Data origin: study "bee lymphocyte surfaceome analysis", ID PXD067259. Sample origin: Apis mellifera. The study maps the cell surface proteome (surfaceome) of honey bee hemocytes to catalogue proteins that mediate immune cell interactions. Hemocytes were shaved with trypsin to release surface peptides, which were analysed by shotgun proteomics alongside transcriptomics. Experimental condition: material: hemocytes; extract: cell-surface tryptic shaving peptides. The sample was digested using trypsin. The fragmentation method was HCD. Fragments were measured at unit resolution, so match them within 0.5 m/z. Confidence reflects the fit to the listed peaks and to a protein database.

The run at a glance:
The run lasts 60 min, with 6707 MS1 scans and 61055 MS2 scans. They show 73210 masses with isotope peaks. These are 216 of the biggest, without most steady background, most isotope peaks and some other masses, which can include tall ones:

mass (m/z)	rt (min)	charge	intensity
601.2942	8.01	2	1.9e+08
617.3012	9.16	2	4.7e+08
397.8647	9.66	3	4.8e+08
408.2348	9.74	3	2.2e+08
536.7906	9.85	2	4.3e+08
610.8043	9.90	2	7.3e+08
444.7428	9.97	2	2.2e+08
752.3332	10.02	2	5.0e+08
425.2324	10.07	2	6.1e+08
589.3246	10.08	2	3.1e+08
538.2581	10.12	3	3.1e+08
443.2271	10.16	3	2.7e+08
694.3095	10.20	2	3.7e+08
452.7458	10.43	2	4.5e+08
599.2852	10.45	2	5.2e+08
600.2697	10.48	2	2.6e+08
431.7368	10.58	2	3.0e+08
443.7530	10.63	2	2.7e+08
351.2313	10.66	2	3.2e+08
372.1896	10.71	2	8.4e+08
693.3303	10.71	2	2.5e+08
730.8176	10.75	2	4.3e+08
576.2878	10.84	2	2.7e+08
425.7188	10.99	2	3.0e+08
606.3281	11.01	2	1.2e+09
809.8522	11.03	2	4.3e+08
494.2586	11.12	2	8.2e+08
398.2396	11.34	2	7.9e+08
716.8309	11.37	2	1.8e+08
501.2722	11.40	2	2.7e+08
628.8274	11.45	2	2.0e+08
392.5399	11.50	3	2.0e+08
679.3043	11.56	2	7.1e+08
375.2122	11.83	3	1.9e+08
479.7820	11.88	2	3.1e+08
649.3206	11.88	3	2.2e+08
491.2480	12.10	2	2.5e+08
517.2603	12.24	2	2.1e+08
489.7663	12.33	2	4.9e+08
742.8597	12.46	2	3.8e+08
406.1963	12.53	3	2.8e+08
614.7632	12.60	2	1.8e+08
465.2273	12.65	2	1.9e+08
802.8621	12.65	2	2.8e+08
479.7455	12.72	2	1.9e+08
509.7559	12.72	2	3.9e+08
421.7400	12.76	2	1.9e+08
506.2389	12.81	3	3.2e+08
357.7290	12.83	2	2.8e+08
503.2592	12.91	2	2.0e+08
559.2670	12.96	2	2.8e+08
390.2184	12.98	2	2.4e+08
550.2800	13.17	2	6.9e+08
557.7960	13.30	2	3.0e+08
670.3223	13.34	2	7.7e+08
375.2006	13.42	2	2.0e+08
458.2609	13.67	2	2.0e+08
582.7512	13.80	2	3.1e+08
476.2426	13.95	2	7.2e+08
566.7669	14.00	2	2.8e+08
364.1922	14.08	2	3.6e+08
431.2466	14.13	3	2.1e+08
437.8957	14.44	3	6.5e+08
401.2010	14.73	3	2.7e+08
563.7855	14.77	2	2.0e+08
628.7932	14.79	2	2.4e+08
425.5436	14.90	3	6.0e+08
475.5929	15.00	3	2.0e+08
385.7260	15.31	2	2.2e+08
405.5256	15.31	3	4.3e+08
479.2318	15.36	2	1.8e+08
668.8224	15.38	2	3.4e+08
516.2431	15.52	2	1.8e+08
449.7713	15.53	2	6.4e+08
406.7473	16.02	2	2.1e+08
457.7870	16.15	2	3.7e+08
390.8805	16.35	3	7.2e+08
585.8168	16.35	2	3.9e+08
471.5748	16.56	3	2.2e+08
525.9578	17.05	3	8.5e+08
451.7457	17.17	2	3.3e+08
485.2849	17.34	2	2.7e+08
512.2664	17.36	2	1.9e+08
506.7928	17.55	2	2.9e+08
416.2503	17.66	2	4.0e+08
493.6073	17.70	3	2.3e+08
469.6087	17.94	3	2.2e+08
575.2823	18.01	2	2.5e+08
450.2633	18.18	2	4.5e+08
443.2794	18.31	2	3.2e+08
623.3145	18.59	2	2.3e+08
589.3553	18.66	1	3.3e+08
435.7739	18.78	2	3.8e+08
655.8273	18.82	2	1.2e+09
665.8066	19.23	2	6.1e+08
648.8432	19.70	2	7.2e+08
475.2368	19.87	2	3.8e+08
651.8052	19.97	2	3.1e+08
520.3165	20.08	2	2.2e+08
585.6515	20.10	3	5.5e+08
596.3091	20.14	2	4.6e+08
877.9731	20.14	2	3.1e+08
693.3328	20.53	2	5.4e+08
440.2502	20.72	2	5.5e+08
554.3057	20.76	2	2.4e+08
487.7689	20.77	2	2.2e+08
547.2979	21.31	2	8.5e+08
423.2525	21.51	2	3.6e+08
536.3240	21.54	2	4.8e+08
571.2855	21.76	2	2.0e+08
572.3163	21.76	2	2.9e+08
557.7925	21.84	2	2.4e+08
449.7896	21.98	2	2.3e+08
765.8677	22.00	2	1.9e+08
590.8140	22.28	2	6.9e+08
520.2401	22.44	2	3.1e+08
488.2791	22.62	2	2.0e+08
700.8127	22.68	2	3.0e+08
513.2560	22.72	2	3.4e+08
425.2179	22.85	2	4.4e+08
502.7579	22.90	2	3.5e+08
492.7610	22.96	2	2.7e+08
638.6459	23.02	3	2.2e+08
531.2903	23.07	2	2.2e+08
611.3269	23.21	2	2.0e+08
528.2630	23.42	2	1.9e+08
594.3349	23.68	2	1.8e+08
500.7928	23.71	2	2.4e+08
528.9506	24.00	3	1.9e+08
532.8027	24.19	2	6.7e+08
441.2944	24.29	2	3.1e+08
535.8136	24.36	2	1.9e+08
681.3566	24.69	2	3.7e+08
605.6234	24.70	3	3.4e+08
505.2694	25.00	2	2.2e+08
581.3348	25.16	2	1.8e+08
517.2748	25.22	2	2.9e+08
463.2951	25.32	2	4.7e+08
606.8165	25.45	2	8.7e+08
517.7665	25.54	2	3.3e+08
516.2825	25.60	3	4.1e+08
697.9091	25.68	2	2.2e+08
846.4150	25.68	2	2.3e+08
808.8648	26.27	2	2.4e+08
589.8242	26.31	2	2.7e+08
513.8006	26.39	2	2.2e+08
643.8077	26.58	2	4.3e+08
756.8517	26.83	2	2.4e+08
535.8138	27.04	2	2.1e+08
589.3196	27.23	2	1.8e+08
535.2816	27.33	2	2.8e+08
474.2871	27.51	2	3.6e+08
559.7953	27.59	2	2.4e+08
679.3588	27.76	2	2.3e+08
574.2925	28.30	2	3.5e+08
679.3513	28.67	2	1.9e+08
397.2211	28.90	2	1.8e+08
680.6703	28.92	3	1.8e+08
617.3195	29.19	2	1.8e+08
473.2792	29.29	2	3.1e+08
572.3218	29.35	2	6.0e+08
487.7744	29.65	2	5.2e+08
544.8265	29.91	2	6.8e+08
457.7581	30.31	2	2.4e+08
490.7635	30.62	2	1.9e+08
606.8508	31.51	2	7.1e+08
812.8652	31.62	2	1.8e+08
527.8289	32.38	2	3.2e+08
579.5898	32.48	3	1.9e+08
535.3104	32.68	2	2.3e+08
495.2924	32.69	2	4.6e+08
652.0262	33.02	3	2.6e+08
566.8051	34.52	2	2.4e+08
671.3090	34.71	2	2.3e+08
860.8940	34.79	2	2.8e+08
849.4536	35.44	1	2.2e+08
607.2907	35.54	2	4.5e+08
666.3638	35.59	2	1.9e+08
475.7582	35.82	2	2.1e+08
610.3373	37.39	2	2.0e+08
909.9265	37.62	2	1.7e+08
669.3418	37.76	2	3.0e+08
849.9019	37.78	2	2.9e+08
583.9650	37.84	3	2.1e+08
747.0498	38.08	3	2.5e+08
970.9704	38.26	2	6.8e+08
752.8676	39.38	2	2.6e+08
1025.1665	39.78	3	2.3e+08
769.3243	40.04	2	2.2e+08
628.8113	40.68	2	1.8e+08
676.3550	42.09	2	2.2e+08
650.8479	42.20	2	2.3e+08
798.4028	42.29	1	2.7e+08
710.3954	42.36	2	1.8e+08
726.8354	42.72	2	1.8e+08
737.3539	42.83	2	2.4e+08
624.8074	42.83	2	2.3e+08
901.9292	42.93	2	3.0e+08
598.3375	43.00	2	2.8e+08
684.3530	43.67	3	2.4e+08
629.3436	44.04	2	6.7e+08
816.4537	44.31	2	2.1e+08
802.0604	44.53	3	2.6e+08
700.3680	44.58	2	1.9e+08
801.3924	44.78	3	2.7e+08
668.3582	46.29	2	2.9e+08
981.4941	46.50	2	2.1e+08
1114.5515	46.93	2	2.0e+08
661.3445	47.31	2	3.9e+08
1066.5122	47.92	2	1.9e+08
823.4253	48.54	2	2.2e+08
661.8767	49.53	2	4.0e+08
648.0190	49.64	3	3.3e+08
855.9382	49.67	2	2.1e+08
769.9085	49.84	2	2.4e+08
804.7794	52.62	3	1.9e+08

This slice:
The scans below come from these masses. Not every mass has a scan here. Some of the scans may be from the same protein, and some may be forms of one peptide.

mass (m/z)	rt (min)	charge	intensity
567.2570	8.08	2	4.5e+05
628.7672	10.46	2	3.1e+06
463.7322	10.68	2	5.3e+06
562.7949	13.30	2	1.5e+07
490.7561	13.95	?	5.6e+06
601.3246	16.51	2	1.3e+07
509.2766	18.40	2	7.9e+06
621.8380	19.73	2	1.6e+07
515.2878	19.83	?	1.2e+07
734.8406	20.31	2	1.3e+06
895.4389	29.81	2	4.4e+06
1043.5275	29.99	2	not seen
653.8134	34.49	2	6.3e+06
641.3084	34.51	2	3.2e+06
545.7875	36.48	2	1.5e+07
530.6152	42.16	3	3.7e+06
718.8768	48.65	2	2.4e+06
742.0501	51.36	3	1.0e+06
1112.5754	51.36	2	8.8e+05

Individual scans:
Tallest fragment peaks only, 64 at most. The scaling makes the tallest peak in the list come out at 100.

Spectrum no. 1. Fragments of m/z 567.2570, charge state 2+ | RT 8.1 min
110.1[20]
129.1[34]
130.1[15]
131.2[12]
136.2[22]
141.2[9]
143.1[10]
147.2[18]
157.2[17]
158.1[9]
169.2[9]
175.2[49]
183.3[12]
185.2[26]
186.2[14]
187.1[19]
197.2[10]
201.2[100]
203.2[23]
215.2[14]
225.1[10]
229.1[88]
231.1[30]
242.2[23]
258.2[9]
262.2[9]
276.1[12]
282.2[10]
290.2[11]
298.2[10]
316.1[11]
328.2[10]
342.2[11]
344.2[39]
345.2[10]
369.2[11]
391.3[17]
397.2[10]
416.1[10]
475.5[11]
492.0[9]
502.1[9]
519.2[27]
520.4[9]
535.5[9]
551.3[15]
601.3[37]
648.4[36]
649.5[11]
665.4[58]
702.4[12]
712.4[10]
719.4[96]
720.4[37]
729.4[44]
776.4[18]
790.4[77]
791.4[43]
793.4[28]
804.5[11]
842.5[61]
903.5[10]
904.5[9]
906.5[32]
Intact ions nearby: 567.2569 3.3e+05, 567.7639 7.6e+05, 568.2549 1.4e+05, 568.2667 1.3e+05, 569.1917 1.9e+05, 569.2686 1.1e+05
Possible identities:
1. DDLAAEQSER	firm, 99%
Protein: FACT complex subunit (551612, A0A7M7TFV9)
Fragment annotation:
157.2: y1-H2O
175.2: y1
203.2: a2
231.1: b2
344.2: b3
391.3: y3
397.2: b4-H2O
519.2: y4
520.4: y4 iso1
648.4: y5
649.5: y5 iso1
702.4: y6-NH3
719.4: y6
720.4: y6 iso1
790.4: y7
791.4: y7 iso1
903.5: y8

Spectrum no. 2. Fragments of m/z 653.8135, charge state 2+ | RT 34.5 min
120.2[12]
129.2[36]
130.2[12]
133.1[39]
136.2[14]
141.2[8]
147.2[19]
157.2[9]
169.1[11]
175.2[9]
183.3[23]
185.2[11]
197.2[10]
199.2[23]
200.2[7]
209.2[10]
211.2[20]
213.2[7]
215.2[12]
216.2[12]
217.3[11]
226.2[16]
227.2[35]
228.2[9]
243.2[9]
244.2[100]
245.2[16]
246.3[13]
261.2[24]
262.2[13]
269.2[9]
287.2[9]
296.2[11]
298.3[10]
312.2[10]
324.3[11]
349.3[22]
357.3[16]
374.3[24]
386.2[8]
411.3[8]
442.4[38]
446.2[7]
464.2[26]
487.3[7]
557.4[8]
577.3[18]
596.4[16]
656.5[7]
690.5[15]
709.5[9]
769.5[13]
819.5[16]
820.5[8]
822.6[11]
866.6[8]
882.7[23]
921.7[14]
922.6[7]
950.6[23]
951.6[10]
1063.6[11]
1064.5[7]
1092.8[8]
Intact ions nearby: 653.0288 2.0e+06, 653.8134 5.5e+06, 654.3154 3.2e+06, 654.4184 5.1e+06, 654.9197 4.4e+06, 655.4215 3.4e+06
Possible identities:
1. DQIMEIIDSDK	firm, 99%
Protein: FACT complex subunit (551612, A0A7M7TFV9)
Fragment annotation:
129.2: y1-H2O
147.2: y1
226.2: b2-H2O
227.2: b2-NH3
244.2: b2
349.3: y3
357.3: b3
446.2: y4-H2O
464.2: y4
577.3: y5
596.4: y10^2
690.5: y6
819.5: y7
820.5: y7 iso1
950.6: y8
951.6: y8 iso1
1063.6: y9
1064.5: y9 iso1

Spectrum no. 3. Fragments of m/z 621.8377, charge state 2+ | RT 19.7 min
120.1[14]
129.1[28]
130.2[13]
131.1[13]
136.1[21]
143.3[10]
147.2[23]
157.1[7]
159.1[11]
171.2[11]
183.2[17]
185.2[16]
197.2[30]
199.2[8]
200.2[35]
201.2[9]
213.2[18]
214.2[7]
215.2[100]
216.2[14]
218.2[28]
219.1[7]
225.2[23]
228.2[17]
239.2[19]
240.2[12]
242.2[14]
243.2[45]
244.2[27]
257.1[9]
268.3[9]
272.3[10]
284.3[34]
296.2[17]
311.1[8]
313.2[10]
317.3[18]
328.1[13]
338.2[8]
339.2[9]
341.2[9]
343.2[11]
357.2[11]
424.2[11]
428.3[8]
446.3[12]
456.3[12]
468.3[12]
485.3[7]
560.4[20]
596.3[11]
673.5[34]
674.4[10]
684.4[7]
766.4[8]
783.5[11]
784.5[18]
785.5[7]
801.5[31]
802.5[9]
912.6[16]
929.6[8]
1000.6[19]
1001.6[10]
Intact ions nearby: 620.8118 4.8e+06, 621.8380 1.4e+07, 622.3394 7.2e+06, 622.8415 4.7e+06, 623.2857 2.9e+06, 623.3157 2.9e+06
Possible identities:
1. ELAQQLNEVAK	firm, 99%
Protein: FACT complex subunit (551612, A0A7M7TFV9)
Fragment annotation:
129.1: y1-H2O
147.2: y1
200.2: y2-H2O
215.2: a2
218.2: y2
225.2: b2-H2O
243.2: b2
296.2: b3-H2O
317.3: y3
424.2: b4-H2O
428.3: y4-H2O
446.3: y4
560.4: y5
673.5: y6
674.4: y6 iso1
783.5: y7-H2O
784.5: y7-NH3
785.5: y7-NH3 iso1
801.5: y7
802.5: y7 iso1
912.6: y8-NH3
929.6: y8
1000.6: y9
1001.6: y9 iso1

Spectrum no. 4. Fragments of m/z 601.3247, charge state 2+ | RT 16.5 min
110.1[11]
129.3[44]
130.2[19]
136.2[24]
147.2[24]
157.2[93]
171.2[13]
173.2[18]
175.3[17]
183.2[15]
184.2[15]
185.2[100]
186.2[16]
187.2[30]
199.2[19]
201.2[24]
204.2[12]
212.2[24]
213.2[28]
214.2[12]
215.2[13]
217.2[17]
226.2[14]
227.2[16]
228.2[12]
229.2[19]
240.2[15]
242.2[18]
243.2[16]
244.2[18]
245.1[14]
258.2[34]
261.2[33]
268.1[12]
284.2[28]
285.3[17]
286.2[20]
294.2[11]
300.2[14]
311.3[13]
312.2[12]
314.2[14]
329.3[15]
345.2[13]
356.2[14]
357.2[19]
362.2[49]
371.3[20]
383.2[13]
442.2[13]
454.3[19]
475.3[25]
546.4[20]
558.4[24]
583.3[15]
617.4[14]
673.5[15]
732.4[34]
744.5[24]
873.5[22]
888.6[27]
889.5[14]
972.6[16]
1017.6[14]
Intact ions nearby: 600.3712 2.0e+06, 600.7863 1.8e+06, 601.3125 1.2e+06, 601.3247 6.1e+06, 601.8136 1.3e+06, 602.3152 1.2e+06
Possible identities:
1. LAEGVDAAITNK	firm, 99%
Protein: FACT complex subunit (551612, A0A7M7TFV9)
Fragment annotation:
129.3: y1-H2O
147.2: y1
157.2: a2
185.2: b2
244.2: y2-NH3
261.2: y2
286.2: a3
314.2: b3
345.2: y3-NH3
362.2: y3
371.3: b4
442.2: a5
475.3: y4
546.4: y5
617.4: y6
732.4: y7
888.6: y9
889.5: y9 iso1
1017.6: y10

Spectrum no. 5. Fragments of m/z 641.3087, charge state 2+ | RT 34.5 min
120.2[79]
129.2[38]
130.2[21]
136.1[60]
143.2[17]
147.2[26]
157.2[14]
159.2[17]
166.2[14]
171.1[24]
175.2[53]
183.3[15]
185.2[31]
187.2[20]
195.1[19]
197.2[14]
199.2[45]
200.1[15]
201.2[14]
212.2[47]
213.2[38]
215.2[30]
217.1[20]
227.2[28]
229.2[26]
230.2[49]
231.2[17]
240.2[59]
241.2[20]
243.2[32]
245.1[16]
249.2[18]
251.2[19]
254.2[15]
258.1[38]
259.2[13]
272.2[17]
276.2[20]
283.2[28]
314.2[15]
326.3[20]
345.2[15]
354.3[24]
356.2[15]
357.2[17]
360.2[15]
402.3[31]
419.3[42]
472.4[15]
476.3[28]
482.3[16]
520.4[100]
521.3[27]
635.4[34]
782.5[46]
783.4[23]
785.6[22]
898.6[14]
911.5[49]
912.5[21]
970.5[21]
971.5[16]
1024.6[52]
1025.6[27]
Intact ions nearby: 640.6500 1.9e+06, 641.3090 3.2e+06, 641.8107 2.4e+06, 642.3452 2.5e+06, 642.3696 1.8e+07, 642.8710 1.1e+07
Possible identities:
1. QEIEFDTPFR	firm, 99%
Protein: FACT complex subunit (551612, A0A7M7TFV9)
Fragment annotation:
120.2: imm. F
157.2: y1-H2O
175.2: y1
230.2: a2
240.2: b2-H2O
258.1: b2
354.3: b3-NH3
402.3: y3-NH3
419.3: y3
482.3: b4-H2O
520.4: y4
521.3: y4 iso1
635.4: y5
782.5: y6
783.4: y6 iso1
911.5: y7
912.5: y7 iso1
1024.6: y8
1025.6: y8 iso1

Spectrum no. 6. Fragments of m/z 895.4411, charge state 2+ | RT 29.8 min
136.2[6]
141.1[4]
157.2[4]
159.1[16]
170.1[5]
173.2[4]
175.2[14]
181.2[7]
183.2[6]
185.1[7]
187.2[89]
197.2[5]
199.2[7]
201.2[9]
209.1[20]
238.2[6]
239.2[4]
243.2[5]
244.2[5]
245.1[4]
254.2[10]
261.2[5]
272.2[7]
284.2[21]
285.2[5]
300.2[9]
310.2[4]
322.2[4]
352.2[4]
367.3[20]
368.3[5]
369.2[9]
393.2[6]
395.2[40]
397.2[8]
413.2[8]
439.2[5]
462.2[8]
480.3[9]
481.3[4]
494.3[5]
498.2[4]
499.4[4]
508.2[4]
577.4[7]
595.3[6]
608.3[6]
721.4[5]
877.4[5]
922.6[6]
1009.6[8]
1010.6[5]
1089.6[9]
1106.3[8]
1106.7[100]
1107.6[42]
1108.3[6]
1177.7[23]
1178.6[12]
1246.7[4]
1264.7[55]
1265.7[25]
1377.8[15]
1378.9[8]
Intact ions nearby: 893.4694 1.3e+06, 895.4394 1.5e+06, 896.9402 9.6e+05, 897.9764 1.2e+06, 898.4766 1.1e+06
Possible identities:
1. EPGEISAPSSNLNTAFR	firm, 99%
Protein: FACT complex subunit (551612, A0A7M7TFV9)
Fragment annotation:
157.2: y1-H2O
175.2: y1
199.2: a2
209.1: b2-H2O
284.2: b3
322.2: y2
393.2: y3
395.2: b4-H2O
413.2: b4
494.3: y4
498.2: a5
508.2: b5-H2O
595.3: b6-H2O
608.3: y5
721.4: y6
922.6: y8
1009.6: y9
1010.6: y9 iso1
1089.6: y10-NH3
1106.7: y10
1107.6: y10 iso1
1177.7: y11
1178.6: y11 iso1
1246.7: y12-H2O
1264.7: y12
1265.7: y12 iso1
1377.8: y13
1378.9: y13 iso1

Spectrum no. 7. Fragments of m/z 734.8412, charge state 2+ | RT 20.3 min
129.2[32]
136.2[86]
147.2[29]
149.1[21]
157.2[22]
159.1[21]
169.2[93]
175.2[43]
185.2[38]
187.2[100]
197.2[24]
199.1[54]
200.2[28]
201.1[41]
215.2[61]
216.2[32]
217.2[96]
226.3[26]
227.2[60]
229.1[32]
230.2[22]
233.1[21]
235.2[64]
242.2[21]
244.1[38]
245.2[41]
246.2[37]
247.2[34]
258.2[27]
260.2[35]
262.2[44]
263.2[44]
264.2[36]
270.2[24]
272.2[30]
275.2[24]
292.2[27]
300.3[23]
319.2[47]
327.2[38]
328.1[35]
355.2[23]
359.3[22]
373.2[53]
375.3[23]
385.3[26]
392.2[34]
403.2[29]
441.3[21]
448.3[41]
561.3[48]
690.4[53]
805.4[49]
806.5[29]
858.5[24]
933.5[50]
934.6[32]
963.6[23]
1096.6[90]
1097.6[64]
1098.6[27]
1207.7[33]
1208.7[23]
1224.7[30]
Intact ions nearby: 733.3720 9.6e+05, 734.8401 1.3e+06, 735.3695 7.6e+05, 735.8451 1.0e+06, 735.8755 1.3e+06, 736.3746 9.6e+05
Possible identities:
1. IMQYQDELESGR	firm, 99%
Protein: U2 snRNP-associated SURP motif-containing protein (LOC413578, A0A7M7IKF2)
Fragment annotation:
136.2: imm. Y
157.2: y1-H2O
175.2: y1
217.2: a2
227.2: b2-H2O
245.2: b2
319.2: y3
355.2: b3-H2O
373.2: b3
403.2: y7^2
448.3: y4
561.3: y5
690.4: y6
805.4: y7
806.5: y7 iso1
933.5: y8
934.6: y8 iso1
1096.6: y9
1097.6: y9 iso1
1224.7: y10

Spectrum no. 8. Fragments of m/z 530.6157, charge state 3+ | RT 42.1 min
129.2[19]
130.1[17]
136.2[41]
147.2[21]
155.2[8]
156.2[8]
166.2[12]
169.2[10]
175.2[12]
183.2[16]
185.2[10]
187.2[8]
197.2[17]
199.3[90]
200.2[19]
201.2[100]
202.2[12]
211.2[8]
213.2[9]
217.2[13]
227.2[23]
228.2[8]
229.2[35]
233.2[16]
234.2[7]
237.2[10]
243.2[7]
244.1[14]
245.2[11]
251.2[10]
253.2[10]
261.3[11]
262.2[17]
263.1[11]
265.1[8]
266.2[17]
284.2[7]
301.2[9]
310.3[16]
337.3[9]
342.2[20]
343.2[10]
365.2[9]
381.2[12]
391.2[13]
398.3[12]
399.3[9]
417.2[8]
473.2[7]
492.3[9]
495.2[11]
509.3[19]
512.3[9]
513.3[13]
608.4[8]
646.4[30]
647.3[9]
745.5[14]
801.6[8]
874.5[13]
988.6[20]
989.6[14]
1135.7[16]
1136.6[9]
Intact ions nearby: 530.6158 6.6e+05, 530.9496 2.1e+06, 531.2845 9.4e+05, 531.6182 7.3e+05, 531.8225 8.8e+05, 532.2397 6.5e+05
Possible identities:
1. LLDIFNEVHQAYK	firm, 99%
Protein: U2 snRNP-associated SURP motif-containing protein (LOC413578, A0A7M7IKF2)
Fragment annotation:
129.2: y1-H2O
136.2: imm. Y
147.2: y1
199.3: a2
227.2: b2
310.3: y2
342.2: b3
381.2: y3
417.2: y10^3
473.2: b8^2
492.3: y4-NH3
495.2: y8^2
509.3: y4
646.4: y5
647.3: y5 iso1
745.5: y6
874.5: y7
988.6: y8
989.6: y8 iso1
1135.7: y9
1136.6: y9 iso1

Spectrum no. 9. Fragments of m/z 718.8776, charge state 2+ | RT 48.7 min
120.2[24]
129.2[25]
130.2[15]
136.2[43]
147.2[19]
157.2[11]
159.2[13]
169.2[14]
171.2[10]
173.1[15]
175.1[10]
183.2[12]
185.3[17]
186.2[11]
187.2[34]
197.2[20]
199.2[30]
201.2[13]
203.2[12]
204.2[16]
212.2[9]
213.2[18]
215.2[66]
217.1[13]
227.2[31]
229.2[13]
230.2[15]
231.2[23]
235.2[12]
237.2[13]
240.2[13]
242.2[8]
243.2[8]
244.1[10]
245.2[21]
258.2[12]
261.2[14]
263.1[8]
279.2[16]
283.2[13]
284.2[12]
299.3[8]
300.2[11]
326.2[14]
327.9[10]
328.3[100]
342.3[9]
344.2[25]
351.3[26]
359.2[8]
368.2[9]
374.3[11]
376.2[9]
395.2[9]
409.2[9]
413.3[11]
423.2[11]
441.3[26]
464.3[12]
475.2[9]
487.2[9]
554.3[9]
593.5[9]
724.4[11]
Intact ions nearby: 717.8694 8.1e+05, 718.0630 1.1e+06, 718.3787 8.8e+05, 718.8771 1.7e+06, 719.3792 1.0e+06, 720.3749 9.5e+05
Possible identities:
1. ITEQQLMEIFGK	firm, 99%
Protein: U2 snRNP-associated SURP motif-containing protein (LOC413578, A0A7M7IKF2)
Fragment annotation:
120.2: imm. F
147.2: y1
187.2: a2
197.2: b2-H2O
204.2: y2
215.2: b2
326.2: b3-H2O
344.2: b3
351.3: y3
464.3: y4
593.5: y5
724.4: y6

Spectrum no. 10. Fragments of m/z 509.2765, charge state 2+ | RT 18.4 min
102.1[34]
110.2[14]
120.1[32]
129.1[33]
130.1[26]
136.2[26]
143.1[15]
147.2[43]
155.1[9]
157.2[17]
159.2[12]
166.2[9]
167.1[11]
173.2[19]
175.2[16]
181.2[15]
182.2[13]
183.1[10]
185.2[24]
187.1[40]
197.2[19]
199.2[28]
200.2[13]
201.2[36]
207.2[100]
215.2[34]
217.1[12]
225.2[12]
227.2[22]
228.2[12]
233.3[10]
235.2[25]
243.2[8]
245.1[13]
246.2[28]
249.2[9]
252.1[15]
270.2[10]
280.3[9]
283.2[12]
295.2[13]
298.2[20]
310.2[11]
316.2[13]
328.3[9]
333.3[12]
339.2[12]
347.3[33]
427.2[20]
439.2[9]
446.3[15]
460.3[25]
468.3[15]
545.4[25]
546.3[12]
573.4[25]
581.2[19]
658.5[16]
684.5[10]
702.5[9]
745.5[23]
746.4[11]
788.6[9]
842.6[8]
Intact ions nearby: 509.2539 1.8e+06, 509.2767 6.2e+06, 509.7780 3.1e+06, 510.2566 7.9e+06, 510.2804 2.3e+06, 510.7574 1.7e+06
Possible identities:
1. EDAEILTVK	firm, 99%
Protein: FACT complex subunit (551612, A0A7M7TFV9)
Fragment annotation:
102.1: a1
129.1: y1-H2O
147.2: y1
217.1: a2
227.2: b2-H2O
245.1: b2
246.2: y2
298.2: b3-H2O
316.2: b3
347.3: y3
427.2: b4-H2O
460.3: y4
573.4: y5
684.5: y6-H2O
702.5: y6

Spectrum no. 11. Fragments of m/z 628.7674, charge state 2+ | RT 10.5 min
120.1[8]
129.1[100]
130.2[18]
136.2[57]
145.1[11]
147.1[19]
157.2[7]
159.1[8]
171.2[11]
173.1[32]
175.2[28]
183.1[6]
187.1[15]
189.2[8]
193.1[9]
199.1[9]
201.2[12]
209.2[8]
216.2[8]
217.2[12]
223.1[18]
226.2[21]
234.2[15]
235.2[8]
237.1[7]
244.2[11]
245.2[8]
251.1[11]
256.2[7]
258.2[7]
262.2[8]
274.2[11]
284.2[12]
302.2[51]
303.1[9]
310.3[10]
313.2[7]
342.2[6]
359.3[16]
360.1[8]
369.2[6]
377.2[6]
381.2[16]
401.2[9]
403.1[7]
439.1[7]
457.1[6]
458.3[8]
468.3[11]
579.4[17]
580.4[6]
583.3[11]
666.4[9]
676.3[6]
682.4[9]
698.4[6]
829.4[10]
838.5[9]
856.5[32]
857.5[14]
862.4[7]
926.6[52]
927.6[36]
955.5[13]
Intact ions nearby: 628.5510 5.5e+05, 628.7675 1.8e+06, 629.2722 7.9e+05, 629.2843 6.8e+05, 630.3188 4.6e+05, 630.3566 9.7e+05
Possible identities:
1. DGEVGTDDSFSK	firm, 99%
Protein: FACT complex subunit (551612, A0A7M7TFV9)
Fragment annotation:
120.1: imm. F
129.1: y1-H2O
145.1: a2
147.1: y1
173.1: b2
216.2: y2-H2O
217.2: y2-NH3
234.2: y2
274.2: a3
284.2: b3-H2O
302.2: b3
381.2: y3
401.2: b4
458.3: b5
468.3: y4
583.3: y5
698.4: y6
856.5: y8
857.5: y8 iso1
955.5: y9

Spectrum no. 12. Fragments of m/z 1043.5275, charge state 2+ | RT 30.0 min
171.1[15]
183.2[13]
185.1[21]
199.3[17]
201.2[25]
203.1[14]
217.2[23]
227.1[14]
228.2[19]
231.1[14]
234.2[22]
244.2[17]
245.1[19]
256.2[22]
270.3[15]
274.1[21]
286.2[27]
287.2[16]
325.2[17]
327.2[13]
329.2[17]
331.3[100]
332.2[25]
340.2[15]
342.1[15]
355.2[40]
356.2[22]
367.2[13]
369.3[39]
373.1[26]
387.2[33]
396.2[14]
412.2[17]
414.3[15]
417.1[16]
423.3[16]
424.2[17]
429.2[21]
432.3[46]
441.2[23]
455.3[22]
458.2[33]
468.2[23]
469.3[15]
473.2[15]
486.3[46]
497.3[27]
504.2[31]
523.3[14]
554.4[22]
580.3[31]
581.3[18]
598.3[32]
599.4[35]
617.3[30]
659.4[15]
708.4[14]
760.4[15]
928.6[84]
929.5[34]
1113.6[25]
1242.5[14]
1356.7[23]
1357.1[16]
Possible identities:
1. IGDTVMINEGQPATNLTPSK	firm, 99%
Protein: FACT complex subunit (551612, A0A7M7TFV9)
Fragment annotation:
171.1: b2
217.2: y2-NH3
234.2: y2
286.2: b3
331.3: y3
369.3: b4-H2O
387.2: b4
432.3: y4
458.2: a5
468.2: b5-H2O
486.3: b5
599.4: b6-H2O
617.3: b6
659.4: y6
760.4: y7
928.6: y9
929.5: y9 iso1
1113.6: y11
1242.5: y12
1356.7: y13

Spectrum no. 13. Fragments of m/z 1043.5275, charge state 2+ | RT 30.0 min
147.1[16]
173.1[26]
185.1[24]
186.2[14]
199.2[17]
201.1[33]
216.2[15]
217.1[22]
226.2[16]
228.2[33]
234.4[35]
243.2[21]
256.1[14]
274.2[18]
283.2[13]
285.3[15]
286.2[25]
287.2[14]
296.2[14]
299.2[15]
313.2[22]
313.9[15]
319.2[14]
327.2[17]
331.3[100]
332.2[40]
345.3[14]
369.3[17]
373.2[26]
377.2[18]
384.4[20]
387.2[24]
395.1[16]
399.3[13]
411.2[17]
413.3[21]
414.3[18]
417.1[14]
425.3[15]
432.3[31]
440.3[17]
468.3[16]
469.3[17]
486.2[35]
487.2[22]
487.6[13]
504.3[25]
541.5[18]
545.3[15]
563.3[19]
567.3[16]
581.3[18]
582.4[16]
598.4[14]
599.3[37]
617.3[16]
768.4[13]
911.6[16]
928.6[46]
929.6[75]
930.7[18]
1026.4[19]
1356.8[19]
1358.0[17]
Same precursor as scan 12 and at about the same time. The peaks in common include scan 12's b4, b5, b6, y2, y3, y4, y9 and y13.
Possible identities:
1. IGDTVMINEGQPATNLTPSK	firm, 99%
Protein: FACT complex subunit (551612, A0A7M7TFV9)
Fragment annotation:
147.1: y1
216.2: y2-H2O
217.1: y2-NH3
234.4: y2
286.2: b3
313.2: y3-H2O
331.3: y3
369.3: b4-H2O
387.2: b4
432.3: y4
468.3: b5-H2O
486.2: b5
545.3: y5
599.3: b6-H2O
617.3: b6
911.6: y9-NH3
928.6: y9
1356.8: y13
1358.0: y13 iso1

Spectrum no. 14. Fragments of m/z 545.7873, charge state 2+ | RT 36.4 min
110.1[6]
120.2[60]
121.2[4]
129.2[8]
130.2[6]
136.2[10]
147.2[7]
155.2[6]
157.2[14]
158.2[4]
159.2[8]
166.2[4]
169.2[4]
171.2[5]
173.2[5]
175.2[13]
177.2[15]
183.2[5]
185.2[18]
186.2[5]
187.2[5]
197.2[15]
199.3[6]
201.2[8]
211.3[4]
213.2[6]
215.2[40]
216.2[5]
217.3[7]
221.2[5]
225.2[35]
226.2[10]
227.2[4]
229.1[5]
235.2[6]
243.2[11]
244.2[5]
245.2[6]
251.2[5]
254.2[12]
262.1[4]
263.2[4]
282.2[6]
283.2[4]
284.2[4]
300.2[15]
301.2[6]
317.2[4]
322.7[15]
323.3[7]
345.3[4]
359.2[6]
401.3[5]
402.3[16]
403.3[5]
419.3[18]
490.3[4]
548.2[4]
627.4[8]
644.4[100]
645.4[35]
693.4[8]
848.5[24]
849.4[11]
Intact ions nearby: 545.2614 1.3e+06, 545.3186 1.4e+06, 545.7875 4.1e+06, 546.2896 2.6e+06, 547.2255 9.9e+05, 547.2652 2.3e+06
Possible identities:
1. ELGFPGAPFR	good, 90%
Protein: FACT complex subunit (551612, A0A7M7TFV9)
Fragment annotation:
120.2: imm. F
157.2: y1-H2O
175.2: y1
215.2: a2
225.2: b2-H2O
243.2: b2
282.2: b3-H2O
300.2: b3
322.7: y6^2
401.3: y3-H2O
402.3: y3-NH3
403.3: y3-NH3 iso1
419.3: y3
490.3: y4
627.4: y6-NH3
644.4: y6
645.4: y6 iso1
848.5: y8
849.4: y8 iso1

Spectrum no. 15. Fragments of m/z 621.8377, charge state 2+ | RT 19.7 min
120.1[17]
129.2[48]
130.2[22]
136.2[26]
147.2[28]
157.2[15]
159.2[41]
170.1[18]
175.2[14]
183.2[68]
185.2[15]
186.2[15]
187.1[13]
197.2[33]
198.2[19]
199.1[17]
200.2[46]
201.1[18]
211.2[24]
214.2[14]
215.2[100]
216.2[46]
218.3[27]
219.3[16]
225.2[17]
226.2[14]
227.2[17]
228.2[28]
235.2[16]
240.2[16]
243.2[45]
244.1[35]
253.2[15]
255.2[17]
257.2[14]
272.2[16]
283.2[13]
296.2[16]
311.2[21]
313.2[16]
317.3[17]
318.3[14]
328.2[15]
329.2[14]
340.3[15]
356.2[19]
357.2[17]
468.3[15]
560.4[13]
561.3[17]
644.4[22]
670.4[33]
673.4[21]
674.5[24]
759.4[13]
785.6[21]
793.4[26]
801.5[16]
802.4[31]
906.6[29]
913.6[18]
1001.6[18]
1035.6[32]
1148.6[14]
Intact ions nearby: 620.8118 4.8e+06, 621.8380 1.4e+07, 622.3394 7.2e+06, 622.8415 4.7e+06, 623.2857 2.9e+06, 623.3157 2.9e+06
The same precursor as scan 3 and at about the same time. The peaks in common include that scan's b2, y1, y2, y3, y5, y6 and y7.
Possible identities:
1. ELAQQLNEVAK	firm, 99%
Protein: FACT complex subunit (551612, A0A7M7TFV9)
Fragment annotation:
129.2: y1-H2O
147.2: y1
200.2: y2-H2O
215.2: a2
218.3: y2
225.2: b2-H2O
243.2: b2
296.2: b3-H2O
317.3: y3
560.4: y5
673.4: y6
801.5: y7

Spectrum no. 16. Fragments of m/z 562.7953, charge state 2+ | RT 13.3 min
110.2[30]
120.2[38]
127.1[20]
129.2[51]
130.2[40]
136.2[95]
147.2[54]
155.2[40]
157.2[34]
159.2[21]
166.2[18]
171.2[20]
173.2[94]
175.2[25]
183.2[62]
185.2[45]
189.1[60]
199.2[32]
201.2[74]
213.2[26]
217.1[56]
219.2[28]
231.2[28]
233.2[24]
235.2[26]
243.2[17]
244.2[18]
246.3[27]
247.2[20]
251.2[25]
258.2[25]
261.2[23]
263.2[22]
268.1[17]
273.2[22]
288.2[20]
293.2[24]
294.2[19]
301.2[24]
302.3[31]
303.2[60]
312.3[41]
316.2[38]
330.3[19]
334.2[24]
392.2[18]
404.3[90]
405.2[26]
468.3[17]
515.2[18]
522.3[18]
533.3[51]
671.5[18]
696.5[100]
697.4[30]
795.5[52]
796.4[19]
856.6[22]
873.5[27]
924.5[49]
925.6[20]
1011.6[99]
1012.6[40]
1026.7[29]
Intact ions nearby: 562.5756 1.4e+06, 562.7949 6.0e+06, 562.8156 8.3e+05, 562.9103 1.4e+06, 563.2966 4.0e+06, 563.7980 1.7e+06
Possible identities:
1. ISEVYETGVK	firm, 99%
Protein: FACT complex subunit (551612, A0A7M7TFV9)
Fragment annotation:
129.2: y1-H2O
136.2: imm. Y
147.2: y1
173.2: a2
183.2: b2-H2O
201.2: b2
246.3: y2
302.3: a3
303.2: y3
312.3: b3-H2O
330.3: b3
404.3: y4
405.2: y4 iso1
533.3: y5
696.5: y6
697.4: y6 iso1
795.5: y7
796.4: y7 iso1
924.5: y8
925.6: y8 iso1
1011.6: y9
1012.6: y9 iso1

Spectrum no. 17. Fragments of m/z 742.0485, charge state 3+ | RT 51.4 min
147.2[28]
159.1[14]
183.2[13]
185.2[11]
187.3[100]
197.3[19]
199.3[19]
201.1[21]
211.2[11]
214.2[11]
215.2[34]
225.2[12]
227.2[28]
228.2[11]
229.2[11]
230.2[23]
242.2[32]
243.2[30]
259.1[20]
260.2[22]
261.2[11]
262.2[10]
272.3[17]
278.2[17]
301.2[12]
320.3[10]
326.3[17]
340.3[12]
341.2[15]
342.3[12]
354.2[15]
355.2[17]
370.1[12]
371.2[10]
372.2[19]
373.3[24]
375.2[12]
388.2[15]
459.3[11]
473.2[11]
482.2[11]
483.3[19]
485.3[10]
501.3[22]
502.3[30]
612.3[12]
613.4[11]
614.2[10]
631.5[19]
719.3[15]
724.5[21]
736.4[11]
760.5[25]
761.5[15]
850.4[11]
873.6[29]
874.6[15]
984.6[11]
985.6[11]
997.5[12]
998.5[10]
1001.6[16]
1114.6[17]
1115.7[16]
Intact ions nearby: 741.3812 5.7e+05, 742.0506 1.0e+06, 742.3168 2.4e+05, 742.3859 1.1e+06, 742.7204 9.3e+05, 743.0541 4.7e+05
Possible identities:
1. TIEDNYNFLLQLEEEILK	firm, 99%
Protein: FACT complex subunit (551612, A0A7M7TFV9)
Fragment annotation:
147.2: y1
187.3: a2 or y3^2
215.2: b2
242.2: y2-H2O
260.2: y2
373.3: y3
459.3: b4
485.3: y4-NH3
501.3: y8^2
502.3: y4
612.3: b10^2
631.5: y5
719.3: b6-NH3
736.4: b6
760.5: y6
761.5: y6 iso1
850.4: b7
873.6: y7
874.6: y7 iso1
984.6: y8-NH3
997.5: b8
1001.6: y8
1114.6: y9

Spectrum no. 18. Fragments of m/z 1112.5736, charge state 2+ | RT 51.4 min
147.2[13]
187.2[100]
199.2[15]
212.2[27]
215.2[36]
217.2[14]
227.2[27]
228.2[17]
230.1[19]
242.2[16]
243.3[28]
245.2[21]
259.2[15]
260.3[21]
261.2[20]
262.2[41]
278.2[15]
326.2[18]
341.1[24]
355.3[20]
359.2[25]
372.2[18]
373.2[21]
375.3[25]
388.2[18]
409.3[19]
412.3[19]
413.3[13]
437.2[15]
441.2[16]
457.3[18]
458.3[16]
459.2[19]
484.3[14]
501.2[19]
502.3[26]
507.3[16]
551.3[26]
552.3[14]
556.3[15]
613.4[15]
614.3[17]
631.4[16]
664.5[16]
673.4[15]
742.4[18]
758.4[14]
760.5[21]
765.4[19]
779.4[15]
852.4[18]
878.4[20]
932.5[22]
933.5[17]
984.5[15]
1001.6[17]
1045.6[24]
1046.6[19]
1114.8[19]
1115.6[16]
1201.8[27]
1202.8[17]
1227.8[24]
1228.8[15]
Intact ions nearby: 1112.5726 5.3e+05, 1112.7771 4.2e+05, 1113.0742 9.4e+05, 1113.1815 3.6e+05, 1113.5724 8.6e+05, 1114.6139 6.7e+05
The same neutral mass as scan 17, at another charge and at about the same time. Shared peaks include scan 17's y1, y2, y3, y4, y5, y6, y8 and y9.
Possible identities:
1. TIEDNYNFLLQLEEEILK	firm, 99%
Protein: FACT complex subunit (551612, A0A7M7TFV9)
Fragment annotation:
147.2: y1
187.2: a2
215.2: b2
242.2: y2-H2O
260.3: y2
326.2: b3-H2O
355.3: y3-H2O
373.2: y3
441.2: b4-H2O
459.2: b4
484.3: y4-H2O
502.3: y4
556.3: b5-NH3
613.4: y5-H2O
631.4: y5
742.4: y6-H2O
760.5: y6
984.5: y8-NH3
1001.6: y8
1114.8: y9
1115.6: y9 iso1
1227.8: y10
1228.8: y10 iso1

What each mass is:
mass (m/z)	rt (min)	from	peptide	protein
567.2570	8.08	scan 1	DDLAAEQSER	FACT complex subunit (A0A7M7TFV9)
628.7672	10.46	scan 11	DGEVGTDDSFSK	FACT complex subunit (A0A7M7TFV9)
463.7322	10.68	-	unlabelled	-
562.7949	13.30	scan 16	ISEVYETGVK	FACT complex subunit (A0A7M7TFV9)
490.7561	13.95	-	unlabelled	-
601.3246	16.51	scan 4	LAEGVDAAITNK	FACT complex subunit (A0A7M7TFV9)
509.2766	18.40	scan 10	EDAEILTVK	FACT complex subunit (A0A7M7TFV9)
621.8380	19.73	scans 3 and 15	ELAQQLNEVAK	FACT complex subunit (A0A7M7TFV9)
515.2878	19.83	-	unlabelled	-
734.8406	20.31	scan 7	IMQYQDELESGR	U2 snRNP-associated SURP motif-containing protein (A0A7M7IKF2)
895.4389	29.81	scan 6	EPGEISAPSSNLNTAFR	FACT complex subunit (A0A7M7TFV9)
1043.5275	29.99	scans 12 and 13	IGDTVMINEGQPATNLTPSK	FACT complex subunit (A0A7M7TFV9)
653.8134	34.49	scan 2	DQIMEIIDSDK	FACT complex subunit (A0A7M7TFV9)
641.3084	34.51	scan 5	QEIEFDTPFR	FACT complex subunit (A0A7M7TFV9)
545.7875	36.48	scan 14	ELGFPGAPFR	FACT complex subunit (A0A7M7TFV9)
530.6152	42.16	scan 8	LLDIFNEVHQAYK	U2 snRNP-associated SURP motif-containing protein (A0A7M7IKF2)
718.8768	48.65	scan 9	ITEQQLMEIFGK	U2 snRNP-associated SURP motif-containing protein (A0A7M7IKF2)
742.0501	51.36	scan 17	TIEDNYNFLLQLEEEILK	FACT complex subunit (A0A7M7TFV9)
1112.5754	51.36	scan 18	TIEDNYNFLLQLEEEILK	FACT complex subunit (A0A7M7TFV9)

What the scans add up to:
- Scans 1, 2, 3, 4, 5, 6, 10, 11, 12, 13, 14, 15, 16, 17 and 18: 12 peptides of FACT complex subunit (551612, A0A7M7TFV9). These scans cover residues 24-35, 179-187, 203-213, 220-231, 300-317, 325-334, 406-425, 486-496, 613-629, 767-776 and 799-818 of its 1134 residues.
- Scans 7, 8 and 9: 3 peptides of U2 snRNP-associated SURP motif-containing protein (LOC413578, A0A7M7IKF2). These scans cover residues 207-218, 548-560 and 760-771 of its 937 residues.